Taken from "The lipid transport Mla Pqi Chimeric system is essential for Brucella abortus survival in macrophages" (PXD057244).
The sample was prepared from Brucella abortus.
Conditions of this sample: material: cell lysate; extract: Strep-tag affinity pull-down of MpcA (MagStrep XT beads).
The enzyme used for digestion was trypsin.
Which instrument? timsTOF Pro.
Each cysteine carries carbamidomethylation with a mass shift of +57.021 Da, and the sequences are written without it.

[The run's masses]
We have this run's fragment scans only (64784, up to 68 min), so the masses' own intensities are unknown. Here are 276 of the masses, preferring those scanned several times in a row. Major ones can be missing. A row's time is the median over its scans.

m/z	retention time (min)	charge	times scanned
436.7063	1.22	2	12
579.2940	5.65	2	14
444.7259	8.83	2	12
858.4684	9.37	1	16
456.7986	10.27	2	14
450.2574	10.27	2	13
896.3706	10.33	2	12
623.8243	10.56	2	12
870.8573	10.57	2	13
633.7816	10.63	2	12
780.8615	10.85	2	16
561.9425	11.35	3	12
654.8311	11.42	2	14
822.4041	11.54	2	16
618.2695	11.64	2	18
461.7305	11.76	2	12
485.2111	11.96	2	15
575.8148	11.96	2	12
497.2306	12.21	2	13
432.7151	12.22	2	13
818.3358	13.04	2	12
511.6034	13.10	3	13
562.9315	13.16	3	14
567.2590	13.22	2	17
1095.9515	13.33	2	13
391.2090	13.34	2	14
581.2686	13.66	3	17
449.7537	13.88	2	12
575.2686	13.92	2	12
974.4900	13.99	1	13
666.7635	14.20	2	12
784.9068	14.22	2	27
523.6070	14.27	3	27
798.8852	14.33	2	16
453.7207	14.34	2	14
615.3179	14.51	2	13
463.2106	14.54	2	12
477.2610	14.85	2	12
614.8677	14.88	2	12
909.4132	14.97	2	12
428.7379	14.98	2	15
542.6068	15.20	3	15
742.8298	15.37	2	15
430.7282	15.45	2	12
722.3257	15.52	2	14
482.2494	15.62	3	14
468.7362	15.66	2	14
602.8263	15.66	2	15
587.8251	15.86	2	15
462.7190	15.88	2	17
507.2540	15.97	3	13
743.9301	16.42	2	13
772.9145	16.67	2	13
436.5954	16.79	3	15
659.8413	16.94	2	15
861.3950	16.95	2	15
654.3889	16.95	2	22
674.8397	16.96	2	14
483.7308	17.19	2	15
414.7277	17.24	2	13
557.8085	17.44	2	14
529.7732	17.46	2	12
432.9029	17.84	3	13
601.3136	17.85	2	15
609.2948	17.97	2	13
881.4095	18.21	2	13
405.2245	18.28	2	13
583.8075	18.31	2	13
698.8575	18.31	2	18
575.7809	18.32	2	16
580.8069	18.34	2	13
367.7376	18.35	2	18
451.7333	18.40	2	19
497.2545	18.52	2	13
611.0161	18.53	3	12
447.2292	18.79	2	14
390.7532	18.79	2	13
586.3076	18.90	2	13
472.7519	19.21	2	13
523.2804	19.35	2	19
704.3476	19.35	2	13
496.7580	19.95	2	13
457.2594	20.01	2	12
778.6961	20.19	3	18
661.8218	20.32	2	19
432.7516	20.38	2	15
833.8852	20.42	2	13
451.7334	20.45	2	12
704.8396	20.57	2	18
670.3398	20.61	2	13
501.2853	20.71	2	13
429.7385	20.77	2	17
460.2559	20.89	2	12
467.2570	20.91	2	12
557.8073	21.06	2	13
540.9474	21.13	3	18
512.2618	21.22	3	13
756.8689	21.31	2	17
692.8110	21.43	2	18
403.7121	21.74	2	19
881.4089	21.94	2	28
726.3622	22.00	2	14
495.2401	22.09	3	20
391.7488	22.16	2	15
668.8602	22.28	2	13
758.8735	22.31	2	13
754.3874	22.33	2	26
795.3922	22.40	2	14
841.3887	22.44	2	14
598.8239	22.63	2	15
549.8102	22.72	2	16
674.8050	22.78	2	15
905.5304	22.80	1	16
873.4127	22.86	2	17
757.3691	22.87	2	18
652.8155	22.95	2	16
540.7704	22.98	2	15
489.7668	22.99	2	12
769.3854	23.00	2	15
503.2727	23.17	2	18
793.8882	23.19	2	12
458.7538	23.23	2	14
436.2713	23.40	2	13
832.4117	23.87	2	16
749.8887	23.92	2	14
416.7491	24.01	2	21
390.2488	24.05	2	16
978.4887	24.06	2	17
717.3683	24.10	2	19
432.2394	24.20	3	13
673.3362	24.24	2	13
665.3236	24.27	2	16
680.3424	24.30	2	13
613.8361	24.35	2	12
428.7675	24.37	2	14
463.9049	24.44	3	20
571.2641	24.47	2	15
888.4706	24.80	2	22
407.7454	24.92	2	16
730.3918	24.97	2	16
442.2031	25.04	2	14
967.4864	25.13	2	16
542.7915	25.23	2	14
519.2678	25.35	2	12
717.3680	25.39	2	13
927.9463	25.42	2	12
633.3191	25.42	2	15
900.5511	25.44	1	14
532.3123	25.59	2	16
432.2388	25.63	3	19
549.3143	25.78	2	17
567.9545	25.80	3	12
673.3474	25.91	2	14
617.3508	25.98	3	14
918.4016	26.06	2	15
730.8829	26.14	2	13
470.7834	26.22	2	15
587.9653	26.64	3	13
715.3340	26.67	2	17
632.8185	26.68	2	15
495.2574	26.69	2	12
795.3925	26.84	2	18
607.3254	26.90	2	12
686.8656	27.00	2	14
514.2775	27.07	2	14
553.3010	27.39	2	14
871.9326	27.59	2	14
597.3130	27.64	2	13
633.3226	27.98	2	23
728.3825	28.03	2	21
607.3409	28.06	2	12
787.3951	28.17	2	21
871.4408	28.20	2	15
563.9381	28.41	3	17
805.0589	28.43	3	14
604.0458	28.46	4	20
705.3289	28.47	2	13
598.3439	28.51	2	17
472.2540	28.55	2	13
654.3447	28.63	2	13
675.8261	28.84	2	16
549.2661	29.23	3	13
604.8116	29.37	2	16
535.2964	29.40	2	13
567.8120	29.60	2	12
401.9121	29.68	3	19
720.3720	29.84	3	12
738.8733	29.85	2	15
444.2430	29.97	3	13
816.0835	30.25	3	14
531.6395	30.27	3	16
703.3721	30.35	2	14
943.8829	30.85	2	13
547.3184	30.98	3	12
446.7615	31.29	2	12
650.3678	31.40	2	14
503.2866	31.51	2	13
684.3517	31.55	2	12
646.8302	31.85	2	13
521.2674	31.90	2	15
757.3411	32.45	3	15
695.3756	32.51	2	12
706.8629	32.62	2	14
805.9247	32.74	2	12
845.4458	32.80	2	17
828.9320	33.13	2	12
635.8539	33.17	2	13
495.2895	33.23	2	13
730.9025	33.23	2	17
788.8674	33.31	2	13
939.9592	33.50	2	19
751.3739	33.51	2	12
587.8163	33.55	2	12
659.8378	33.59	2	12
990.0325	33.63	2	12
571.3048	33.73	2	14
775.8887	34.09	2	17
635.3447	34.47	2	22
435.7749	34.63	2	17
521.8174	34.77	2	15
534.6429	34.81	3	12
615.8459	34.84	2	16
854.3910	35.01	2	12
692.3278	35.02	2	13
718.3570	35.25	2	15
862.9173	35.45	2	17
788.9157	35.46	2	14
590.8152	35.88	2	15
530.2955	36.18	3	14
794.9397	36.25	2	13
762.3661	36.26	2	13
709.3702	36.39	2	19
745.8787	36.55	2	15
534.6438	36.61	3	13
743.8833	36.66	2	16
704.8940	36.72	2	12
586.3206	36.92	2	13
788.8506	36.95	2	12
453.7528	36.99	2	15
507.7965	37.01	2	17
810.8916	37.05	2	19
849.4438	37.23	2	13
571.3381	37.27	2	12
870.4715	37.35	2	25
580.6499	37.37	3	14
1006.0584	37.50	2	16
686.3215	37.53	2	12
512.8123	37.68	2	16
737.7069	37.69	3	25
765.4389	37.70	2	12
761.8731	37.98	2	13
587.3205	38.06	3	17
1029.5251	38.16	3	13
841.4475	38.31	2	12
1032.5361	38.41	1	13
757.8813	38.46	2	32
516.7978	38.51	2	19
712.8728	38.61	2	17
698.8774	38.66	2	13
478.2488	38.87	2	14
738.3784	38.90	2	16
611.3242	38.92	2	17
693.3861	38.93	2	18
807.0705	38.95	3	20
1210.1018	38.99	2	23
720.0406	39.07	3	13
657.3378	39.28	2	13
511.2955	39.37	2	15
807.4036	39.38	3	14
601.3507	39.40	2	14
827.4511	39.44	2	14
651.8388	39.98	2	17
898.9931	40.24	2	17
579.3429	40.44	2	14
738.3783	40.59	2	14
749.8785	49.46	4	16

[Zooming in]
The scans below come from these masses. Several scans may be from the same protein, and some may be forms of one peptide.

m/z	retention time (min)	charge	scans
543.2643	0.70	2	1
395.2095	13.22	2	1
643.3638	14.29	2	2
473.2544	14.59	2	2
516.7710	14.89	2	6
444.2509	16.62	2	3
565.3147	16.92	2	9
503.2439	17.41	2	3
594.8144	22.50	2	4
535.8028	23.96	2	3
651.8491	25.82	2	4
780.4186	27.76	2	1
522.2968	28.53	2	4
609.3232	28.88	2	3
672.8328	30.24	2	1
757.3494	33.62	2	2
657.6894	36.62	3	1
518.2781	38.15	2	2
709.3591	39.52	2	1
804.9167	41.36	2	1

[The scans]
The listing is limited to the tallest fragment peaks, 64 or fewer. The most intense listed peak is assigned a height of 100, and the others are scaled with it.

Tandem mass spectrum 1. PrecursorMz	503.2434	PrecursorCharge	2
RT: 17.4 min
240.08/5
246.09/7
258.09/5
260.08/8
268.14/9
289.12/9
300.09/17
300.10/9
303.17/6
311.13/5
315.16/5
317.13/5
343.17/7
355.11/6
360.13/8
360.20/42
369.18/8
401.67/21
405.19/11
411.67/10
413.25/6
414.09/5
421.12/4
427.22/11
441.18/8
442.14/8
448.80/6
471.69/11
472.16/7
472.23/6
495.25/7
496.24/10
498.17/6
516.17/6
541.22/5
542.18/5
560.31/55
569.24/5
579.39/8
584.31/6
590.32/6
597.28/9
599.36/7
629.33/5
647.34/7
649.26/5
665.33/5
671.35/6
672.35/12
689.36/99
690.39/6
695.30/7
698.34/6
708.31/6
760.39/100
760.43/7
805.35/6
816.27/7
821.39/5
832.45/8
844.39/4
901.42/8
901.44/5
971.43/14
Peptide call: NMAESLGAGR, probability 0.99
Peak labels:
760.39,y8
689.36,y7
560.31,y6
360.20,y4
300.10,b3-NH3
343.17,y4-NH3
246.09,b2
303.17,y3
671.35,y7-H2O
516.17,b5-NH3
317.13,b3

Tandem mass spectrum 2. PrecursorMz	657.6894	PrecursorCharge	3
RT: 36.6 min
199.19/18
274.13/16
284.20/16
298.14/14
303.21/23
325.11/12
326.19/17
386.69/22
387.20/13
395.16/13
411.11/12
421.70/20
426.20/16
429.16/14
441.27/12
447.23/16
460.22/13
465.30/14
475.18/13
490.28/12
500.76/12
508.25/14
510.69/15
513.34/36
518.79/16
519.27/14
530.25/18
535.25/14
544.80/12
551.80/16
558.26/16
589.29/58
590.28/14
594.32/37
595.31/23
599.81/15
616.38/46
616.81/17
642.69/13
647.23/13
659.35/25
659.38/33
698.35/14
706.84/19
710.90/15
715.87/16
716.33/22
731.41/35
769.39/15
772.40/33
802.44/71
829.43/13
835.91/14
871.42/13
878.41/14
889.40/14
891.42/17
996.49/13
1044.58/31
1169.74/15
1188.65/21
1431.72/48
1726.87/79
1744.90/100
Peptide call: LISNINESGGAIADAIEKR, probability 0.99
Peak labels:
1744.90,y17
1726.87,y17-H2O
802.44,y7
616.38,y5
594.32,y12²⁺
731.41,y6
303.21,y2
715.87,y14²⁺
829.43,y16²⁺

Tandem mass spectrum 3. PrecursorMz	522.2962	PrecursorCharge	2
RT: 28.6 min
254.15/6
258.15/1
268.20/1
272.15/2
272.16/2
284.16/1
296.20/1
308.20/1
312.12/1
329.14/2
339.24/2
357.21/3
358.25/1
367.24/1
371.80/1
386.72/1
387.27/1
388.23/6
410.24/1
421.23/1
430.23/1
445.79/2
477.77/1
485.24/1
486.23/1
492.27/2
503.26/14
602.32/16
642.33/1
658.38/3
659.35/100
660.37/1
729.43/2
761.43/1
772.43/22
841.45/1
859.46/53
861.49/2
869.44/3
Peptide call: ALSIGVDNVR, probability 0.99
Peak labels:
659.35,y6
859.46,y8
772.43,y7
602.32,y5
503.26,y4
388.23,y3
254.15,b3-H2O
357.21,SIGV internal
272.16,b3
367.24,b4-H2O
386.72,y7²⁺
841.45,y8-H2O
421.23,y8-H2O²⁺
642.33,y6-NH3
486.23,y4-NH3
430.23,y8²⁺
477.77,y9-H2O²⁺

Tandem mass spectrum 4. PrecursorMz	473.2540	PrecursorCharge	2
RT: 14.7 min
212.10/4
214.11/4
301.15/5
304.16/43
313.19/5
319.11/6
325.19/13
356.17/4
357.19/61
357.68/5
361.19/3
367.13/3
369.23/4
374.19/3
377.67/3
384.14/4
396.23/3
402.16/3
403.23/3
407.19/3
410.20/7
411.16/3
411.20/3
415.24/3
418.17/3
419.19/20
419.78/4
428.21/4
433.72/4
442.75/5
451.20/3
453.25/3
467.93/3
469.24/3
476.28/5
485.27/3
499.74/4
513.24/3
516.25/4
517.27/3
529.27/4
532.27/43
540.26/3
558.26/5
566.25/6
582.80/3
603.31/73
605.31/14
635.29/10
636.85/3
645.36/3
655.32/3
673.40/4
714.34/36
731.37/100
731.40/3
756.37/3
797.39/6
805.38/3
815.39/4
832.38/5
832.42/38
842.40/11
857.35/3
Peptide call: LTQALDER, probability 0.99
Peak labels:
731.37,y6
603.31,y5
357.19,y6-H2O²⁺
304.16,y2
532.27,y4
832.42,y7
714.34,y6-NH3
419.19,y3
325.19,b3-H2O
357.68,y6-NH3²⁺
313.19,QAL internal
301.15,TQA internal
428.21,QALD internal
815.39,y7-NH3

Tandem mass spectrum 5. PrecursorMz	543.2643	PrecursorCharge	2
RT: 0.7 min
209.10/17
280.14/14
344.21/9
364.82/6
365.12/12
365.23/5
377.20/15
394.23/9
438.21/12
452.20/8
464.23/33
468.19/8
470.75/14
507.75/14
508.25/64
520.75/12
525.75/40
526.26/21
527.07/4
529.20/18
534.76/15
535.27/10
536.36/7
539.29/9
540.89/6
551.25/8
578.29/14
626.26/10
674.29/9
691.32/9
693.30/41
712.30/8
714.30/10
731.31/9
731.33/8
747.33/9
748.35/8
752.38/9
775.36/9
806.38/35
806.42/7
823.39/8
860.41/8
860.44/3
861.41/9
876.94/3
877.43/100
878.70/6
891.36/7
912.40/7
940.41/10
Peptide call: AHALDNSTEK, probability 0.99
Peak labels:
877.43,y8
508.25,b5
693.30,y6
806.38,y7
464.23,y4
209.10,b2
377.20,y3
534.76,parent-NH3²⁺
280.14,b3
578.29,y5
507.75,y9²⁺
691.32,b7-H2O
860.41,y8-NH3

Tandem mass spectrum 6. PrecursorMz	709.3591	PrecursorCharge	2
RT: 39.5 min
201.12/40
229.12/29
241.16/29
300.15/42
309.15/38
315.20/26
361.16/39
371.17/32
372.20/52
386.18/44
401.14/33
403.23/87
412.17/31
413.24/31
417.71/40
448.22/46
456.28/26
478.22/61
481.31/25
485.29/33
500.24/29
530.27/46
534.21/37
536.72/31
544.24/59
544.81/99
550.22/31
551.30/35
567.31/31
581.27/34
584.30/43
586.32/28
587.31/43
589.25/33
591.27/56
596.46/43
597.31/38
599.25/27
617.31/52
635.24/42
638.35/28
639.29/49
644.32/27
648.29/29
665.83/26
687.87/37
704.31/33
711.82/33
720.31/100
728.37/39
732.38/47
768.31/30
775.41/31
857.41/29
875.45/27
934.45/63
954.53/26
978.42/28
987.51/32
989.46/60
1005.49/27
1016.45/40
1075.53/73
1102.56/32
Peptide call: DLLAATLEGETER, probability 0.90
Peak labels:
720.31,y6
934.45,y8
591.27,y5
201.12,a2
413.24,b4
567.31,b6-H2O
229.12,b2
1005.49,y9

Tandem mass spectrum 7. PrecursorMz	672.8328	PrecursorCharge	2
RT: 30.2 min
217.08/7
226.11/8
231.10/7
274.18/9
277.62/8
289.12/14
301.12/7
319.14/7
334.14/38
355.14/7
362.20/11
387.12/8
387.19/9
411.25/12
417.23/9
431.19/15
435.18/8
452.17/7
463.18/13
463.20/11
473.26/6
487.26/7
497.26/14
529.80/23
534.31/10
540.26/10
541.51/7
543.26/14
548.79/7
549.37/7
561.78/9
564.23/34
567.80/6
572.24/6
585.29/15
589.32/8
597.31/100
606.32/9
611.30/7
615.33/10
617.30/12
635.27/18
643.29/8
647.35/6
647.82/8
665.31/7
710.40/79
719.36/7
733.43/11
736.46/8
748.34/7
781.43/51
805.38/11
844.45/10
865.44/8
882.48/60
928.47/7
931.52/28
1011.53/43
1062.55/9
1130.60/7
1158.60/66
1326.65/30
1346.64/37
Peptide call: DAFETALGEHVR, probability 0.99
Peak labels:
597.31,y5
710.40,y6
1158.60,y10
882.48,y8
781.43,y7
1011.53,y9
334.14,b3
564.23,b5
635.27,b6
497.26,y9-H2O²⁺
463.18,b4
411.25,y3
805.38,b8
615.33,y11²⁺
274.18,y2
606.32,y11-H2O²⁺
865.44,y8-NH3
748.34,b7

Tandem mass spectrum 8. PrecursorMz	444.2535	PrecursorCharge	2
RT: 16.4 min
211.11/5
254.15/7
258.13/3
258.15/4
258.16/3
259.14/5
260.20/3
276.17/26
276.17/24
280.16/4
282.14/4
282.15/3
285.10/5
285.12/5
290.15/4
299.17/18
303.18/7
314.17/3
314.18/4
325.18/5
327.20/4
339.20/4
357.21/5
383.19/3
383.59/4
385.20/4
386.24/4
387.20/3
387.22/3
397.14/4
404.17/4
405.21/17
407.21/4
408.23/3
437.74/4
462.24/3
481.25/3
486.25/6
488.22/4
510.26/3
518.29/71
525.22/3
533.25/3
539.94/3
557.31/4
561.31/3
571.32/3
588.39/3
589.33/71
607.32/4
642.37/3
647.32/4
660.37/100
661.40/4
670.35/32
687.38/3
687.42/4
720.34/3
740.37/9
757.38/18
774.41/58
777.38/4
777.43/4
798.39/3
Peptide call: LNAALETR, probability 0.99
Peak labels:
660.37,y6
518.29,y4
589.33,y5
774.41,y7
276.17,y2
757.38,y7-NH3
299.17,b3
405.21,y3
259.14,y2-NH3
211.11,b2-NH3
314.17,ALE internal
258.16,y2-H2O
282.15,b3-NH3
571.32,y5-H2O
387.20,y3-H2O

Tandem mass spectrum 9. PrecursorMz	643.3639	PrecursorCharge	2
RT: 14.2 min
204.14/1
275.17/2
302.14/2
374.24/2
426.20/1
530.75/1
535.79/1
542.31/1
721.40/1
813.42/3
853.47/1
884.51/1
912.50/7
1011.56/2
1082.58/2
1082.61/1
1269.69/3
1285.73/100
Peptide call: RALEQSAGVVAGK, probability 0.90
Peak labels:
1285.73,parent
912.50,b9
813.42,b8
275.17,y3
1011.56,b10
374.24,y4
1082.58,b11
204.14,y2

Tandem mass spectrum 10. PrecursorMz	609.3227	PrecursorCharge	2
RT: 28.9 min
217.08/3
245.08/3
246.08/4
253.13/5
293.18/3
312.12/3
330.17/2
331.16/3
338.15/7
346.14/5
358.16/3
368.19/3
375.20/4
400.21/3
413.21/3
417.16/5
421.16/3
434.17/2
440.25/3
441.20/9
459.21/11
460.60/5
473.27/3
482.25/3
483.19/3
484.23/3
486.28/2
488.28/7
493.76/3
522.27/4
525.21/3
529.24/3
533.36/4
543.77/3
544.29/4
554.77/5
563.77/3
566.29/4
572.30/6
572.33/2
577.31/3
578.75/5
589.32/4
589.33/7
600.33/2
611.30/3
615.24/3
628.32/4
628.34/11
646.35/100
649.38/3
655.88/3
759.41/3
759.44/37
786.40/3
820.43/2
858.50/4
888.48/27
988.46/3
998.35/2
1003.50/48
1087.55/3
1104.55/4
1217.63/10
Peptide call: LTDELGTIEAR, probability 0.99
Peak labels:
646.35,y6
1003.50,y9
759.44,y7
888.48,y8
459.21,b4
628.34,y6-H2O
1217.63,parent
441.20,b4-H2O
589.33,y5
488.28,y4
572.30,b5
1104.55,y10
375.20,y3
543.77,y10-H2O²⁺
611.30,b6-H2O
217.08,TD internal
245.08,DE internal
330.17,b3

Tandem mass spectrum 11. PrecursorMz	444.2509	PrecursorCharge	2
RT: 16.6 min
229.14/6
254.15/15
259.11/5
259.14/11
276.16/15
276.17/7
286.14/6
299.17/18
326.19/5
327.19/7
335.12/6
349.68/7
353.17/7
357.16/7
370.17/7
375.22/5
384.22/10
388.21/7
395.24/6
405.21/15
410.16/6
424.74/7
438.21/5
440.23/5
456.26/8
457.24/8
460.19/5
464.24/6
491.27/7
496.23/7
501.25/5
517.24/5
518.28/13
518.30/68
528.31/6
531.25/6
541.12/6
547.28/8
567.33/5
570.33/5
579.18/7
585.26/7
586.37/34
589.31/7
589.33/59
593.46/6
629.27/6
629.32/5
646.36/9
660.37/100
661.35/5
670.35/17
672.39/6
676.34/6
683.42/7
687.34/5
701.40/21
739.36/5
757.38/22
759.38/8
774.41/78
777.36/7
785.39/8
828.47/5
The same precursor as scan 8 and at about the same time. Recurring here: that scan's b3, y3, y4, y5, y6 and y7.
Peptide call: LNAALETR, probability 0.99
Peak labels:
660.37,y6
774.41,y7
518.30,y4
589.33,y5
757.38,y7-NH3
299.17,b3
405.21,y3
259.14,y2-NH3

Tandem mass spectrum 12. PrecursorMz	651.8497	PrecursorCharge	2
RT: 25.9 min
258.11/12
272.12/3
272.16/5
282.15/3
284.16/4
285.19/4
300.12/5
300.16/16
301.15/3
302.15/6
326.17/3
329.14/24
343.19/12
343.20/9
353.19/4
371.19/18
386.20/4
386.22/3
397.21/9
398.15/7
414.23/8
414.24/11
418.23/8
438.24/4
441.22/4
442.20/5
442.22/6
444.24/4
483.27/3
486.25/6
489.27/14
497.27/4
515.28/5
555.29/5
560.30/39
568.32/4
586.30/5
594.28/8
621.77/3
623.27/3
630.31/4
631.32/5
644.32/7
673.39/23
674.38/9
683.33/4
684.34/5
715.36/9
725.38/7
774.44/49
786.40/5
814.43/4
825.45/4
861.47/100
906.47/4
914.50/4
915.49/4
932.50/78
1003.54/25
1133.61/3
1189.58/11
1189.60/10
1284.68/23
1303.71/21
Peptide call: IGEAASTLAAEAAK, probability 0.99
Peak labels:
861.47,y9
932.50,y10
774.44,y8
560.30,y6
1003.54,y11
329.14,GEAA internal
673.39,y7
371.19,b4
300.16,b3
489.27,y5
1189.60,y13
418.23,y4
725.38,b8-H2O
272.16,a3
586.30,y13-H2O²⁺
353.19,b4-H2O
630.31,b7
814.43,b9
914.50,y10-H2O
915.49,y10-NH3
282.15,b3-H2O

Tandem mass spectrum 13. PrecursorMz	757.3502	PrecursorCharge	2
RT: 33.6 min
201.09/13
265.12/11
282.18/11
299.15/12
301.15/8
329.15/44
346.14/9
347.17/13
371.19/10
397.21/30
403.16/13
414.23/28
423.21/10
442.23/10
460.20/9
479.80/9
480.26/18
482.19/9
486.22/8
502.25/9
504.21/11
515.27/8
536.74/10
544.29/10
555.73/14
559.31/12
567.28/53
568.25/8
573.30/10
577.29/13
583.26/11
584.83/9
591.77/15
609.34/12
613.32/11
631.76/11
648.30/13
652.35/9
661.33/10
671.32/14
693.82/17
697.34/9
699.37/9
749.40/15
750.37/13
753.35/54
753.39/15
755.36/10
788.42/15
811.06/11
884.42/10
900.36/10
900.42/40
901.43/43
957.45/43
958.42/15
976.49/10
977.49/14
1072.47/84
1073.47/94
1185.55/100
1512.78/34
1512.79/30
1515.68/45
Peptide call: AGEALDGFGESFSAR, probability 0.99
Peak labels:
1185.55,y11
1073.47,y10 M+1
1072.47,y10
753.35,y7
567.28,y5
329.15,b4
957.45,y9
900.42,y8
414.23,a5
480.26,y4
442.23,b5
536.74,y10²⁺
301.15,a4

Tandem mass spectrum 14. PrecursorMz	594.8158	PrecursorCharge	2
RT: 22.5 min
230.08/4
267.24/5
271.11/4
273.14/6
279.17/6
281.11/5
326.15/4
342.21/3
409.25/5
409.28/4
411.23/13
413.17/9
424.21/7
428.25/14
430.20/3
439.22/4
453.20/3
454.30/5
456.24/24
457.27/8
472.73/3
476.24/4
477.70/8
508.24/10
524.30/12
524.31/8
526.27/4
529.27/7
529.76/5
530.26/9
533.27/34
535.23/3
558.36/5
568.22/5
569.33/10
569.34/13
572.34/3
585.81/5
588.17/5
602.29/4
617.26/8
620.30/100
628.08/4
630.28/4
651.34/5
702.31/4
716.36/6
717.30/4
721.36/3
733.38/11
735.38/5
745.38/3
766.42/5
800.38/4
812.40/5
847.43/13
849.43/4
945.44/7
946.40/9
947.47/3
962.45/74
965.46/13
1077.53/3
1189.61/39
Peptide call: LIDNLSGTEAR, probability 0.99
Peak labels:
620.30,y6
962.45,y9
533.27,y5
456.24,b4
428.25,a4
847.43,y8
733.38,y7
569.33,b5
424.21,y8²⁺
529.27,y10-H2O²⁺
945.44,y9-NH3
716.36,y7-NH3
585.81,parent-H2O²⁺
529.76,y10-NH3²⁺
602.29,y6-H2O
439.22,b4-NH3
476.24,y4
430.20,DNLS internal
342.21,b3
472.73,y9-H2O²⁺

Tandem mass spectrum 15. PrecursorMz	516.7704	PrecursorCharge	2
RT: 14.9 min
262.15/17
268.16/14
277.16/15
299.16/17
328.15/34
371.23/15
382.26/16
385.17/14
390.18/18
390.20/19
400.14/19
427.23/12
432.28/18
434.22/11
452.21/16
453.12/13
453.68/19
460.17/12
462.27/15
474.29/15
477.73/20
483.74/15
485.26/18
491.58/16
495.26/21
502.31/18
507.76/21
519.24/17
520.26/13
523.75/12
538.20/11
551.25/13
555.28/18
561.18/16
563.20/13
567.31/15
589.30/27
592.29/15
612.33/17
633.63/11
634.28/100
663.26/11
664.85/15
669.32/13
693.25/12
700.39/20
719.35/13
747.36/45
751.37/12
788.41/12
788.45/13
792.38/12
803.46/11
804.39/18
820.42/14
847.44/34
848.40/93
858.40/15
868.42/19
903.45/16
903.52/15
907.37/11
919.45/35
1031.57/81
Peptide call: IATLDEQSR, probability 0.99
Peak labels:
634.28,y5
848.40,y7
747.36,y6
919.45,y8
507.76,parent-H2O²⁺
390.20,y3
262.15,y2
268.16,b3-H2O
460.17,DEQS internal

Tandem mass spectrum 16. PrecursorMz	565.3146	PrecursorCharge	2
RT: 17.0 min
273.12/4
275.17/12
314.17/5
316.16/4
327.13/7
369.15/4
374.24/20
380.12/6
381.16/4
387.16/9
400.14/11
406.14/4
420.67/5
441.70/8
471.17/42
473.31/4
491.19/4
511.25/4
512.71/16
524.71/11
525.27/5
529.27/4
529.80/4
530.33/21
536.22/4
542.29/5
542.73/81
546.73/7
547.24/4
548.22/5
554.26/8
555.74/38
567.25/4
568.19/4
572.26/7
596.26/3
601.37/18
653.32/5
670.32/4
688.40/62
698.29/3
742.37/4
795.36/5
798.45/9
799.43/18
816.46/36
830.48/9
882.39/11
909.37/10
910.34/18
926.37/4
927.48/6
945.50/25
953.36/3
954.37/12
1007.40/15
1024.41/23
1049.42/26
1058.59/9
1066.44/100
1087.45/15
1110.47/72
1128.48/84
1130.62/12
Peptide call: ALEQSAGVVAGK, probability 0.99
Peak labels:
688.40,y8
816.46,y9
945.50,y10
530.33,y6
374.24,y4
799.43,y9-NH3
601.37,y7
275.17,y3
798.45,y9-H2O
1058.59,y11
314.17,b3
473.31,y5
511.25,b5-H2O
529.27,b5
529.80,y11²⁺

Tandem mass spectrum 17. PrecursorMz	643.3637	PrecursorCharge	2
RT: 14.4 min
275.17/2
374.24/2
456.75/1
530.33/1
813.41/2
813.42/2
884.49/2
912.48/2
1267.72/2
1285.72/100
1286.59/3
Same precursor as scan 9 and at about the same time. Recurring here: that scan's b8, b9, y3 and y4.
Peptide call: RALEQSAGVVAGK, probability 0.90
Peak labels:
1285.72,parent
813.42,b8
912.48,b9
884.49,a9
275.17,y3
374.24,y4
530.33,y6
456.75,b9²⁺

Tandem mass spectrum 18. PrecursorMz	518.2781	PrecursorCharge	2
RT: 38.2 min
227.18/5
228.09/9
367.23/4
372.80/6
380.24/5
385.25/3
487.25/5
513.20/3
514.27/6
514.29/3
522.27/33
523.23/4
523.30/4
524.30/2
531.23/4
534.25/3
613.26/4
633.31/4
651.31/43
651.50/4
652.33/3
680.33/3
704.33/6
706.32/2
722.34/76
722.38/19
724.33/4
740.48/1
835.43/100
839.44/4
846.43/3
Peptide call: SLLAEFEAR, probability 0.99
Peak labels:
835.43,y7
722.34,y6
651.31,y5
522.27,y4
704.33,y6-H2O
227.18,LL internal
367.23,b4-H2O
514.29,b5

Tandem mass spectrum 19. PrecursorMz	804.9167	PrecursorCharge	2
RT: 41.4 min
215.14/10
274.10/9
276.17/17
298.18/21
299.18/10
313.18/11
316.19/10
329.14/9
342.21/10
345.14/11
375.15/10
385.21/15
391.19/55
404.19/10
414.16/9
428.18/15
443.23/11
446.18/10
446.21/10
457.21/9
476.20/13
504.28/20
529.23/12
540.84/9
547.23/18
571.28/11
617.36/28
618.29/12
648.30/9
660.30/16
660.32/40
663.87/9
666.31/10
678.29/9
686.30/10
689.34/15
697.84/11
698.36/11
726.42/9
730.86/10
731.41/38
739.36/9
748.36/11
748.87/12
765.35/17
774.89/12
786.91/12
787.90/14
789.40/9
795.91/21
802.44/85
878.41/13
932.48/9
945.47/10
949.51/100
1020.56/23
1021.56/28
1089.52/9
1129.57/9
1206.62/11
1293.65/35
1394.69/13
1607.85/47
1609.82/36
Peptide call: ITTSGEAFANLLDTR, probability 0.99
Peak labels:
949.51,y8
802.44,y7
391.19,y3
660.32,b7
731.41,y6
1293.65,y12
1021.56,y9 M+1
617.36,y5
1020.56,y9
795.91,parent-H2O²⁺
298.18,b3-H2O
504.28,y4
276.17,y2
689.34,y13-NH3²⁺
385.21,b4-H2O
1394.69,y13
878.41,b9
697.84,y13²⁺
1206.62,y11
571.28,b6-H2O
215.14,b2
316.19,b3
404.19,AFAN internal
375.15,TSGE internal
932.48,y8-NH3
274.10,SGE internal
739.36,y14-H2O²⁺

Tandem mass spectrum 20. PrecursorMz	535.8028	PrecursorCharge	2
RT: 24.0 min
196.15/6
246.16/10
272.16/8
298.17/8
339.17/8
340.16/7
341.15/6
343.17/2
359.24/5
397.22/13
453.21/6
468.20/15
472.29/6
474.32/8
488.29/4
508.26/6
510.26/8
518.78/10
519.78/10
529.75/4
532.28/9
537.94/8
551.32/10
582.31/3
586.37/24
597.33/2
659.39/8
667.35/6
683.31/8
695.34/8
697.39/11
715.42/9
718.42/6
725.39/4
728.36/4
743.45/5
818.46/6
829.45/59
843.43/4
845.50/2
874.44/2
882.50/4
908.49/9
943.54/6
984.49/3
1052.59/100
Peptide call: QINENLIAR, probability 0.99
Peak labels:
829.45,y7
586.37,y5
697.39,y6-H2O
246.16,y2
715.42,y6
339.17,b3-NH3
695.34,b6-NH3
359.24,y3

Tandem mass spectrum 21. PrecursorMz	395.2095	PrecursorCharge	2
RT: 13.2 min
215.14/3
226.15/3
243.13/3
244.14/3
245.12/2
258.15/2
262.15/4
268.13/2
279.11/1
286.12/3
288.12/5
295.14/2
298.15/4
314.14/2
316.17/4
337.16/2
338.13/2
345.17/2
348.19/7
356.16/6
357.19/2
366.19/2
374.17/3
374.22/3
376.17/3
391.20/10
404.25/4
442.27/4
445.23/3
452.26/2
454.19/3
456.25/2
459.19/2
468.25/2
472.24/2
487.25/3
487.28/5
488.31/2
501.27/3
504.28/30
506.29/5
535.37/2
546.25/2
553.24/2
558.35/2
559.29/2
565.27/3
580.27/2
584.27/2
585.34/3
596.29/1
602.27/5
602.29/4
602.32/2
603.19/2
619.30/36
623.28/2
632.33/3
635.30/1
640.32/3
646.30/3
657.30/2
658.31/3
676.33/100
Peptide call: LGDIESR, probability 0.99
Peak labels:
676.33,y6
619.30,y5
504.28,y4
391.20,y3
602.27,y5-NH3
262.15,y2
658.31,y6-H2O
244.14,y2-H2O
374.17,y3-NH3
243.13,IE internal
487.25,y4-NH3
245.12,y2-NH3
258.15,a3
268.13,b3-H2O

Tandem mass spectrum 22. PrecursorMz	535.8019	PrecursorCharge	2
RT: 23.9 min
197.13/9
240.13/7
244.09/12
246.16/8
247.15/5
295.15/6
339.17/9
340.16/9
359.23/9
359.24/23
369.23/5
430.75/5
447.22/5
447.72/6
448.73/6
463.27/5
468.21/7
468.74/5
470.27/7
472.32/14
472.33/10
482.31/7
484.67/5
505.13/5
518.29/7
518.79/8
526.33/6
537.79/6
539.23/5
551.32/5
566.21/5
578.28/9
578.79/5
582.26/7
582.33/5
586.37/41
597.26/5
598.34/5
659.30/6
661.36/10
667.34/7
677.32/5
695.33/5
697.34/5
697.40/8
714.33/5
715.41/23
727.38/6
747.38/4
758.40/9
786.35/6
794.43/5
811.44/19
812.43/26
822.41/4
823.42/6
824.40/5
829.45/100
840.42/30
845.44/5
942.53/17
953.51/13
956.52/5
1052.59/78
Same precursor as scan 20 and at about the same time. Recurring here: scan 20's y2, y3, y5, y6 and y7.
Peptide call: QINENLIAR, probability 0.99
Peak labels:
829.45,y7
586.37,y5
812.43,y7-NH3
359.24,y3
715.41,y6
811.44,y7-H2O
942.53,y8
472.32,y4
244.09,NE internal
339.17,b3-NH3
246.16,y2
697.40,y6-H2O
468.21,b4-NH3
582.26,b5-NH3
463.27,y8-NH3²⁺
695.33,b6-NH3

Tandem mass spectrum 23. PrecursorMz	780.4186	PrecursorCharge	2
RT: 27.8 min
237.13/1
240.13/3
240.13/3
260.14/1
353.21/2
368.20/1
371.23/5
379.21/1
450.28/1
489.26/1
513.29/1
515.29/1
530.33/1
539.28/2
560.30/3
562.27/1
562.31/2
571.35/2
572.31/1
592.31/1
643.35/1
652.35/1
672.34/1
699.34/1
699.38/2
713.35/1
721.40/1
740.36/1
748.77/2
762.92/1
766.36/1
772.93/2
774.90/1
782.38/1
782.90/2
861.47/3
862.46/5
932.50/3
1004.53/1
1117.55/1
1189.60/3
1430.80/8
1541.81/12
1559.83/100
Against scan 12, the neutral mass is about 257.14 Da heavier. Recurring here: that scan's y5, y6, y9, y10 and y13.
Peptide call: EKIGEAASTLAAEAAK, probability 0.90
Peak labels:
1559.83,parent
1430.80,y15
371.23,b3
240.13,b2-H2O
560.30,y6
861.47,y9
932.50,y10
1189.60,y13
539.28,b5-H2O
699.38,b7
353.21,b3-H2O
489.26,y5
379.21,y8-NH3²⁺

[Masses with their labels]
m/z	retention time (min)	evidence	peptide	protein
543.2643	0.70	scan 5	AHALDNSTEK	Kinesin (Q57DA5)
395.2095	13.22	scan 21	LGDIESR	Kinesin (Q57DA5)
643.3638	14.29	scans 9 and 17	RALEQSAGVVAGK	Kinesin (Q57DA5)
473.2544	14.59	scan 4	LTQALDER	Kinesin (Q57DA5)
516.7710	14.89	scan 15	IATLDEQSR	Kinesin (Q57DA5)
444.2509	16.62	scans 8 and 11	LNAALETR	Kinesin (Q57DA5)
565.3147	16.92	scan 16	ALEQSAGVVAGK	Kinesin (Q57DA5)
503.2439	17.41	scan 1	NMAESLGAGR	Kinesin (Q57DA5)
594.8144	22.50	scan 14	LIDNLSGTEAR	Kinesin (Q57DA5)
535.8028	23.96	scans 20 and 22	QINENLIAR	Kinesin (Q57DA5)
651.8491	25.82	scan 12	IGEAASTLAAEAAK	Kinesin (Q57DA5)
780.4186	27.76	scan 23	EKIGEAASTLAAEAAK	Kinesin (Q57DA5)
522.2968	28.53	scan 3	ALSIGVDNVR	Kinesin (Q57DA5)
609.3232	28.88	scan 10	LTDELGTIEAR	Kinesin (Q57DA5)
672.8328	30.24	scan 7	DAFETALGEHVR	Kinesin (Q57DA5)
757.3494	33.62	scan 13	AGEALDGFGESFSAR	Kinesin (Q57DA5)
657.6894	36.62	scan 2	LISNINESGGAIADAIEKR	Kinesin (Q57DA5)
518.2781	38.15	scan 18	SLLAEFEAR	Kinesin (Q57DA5)
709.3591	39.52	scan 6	DLLAATLEGETER	Kinesin (Q57DA5)
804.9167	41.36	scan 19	ITTSGEAFANLLDTR	Kinesin (Q57DA5)

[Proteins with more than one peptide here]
- Scans 1, 2, 3, 4, 5, 6, 7, 8, 9, 10, 11, 12, 13, 14, 15, 16, 17, 18, 19, 20, 21, 22 and 23: 20 peptides of Kinesin (BruAb1_1029, Q57DA5). These scans cover residues 386-404, 412-435, 441-448, 484-510, 513-521, 578-590, 732-753, 852-874, 877-918 and 930-947 of its 1553 residues.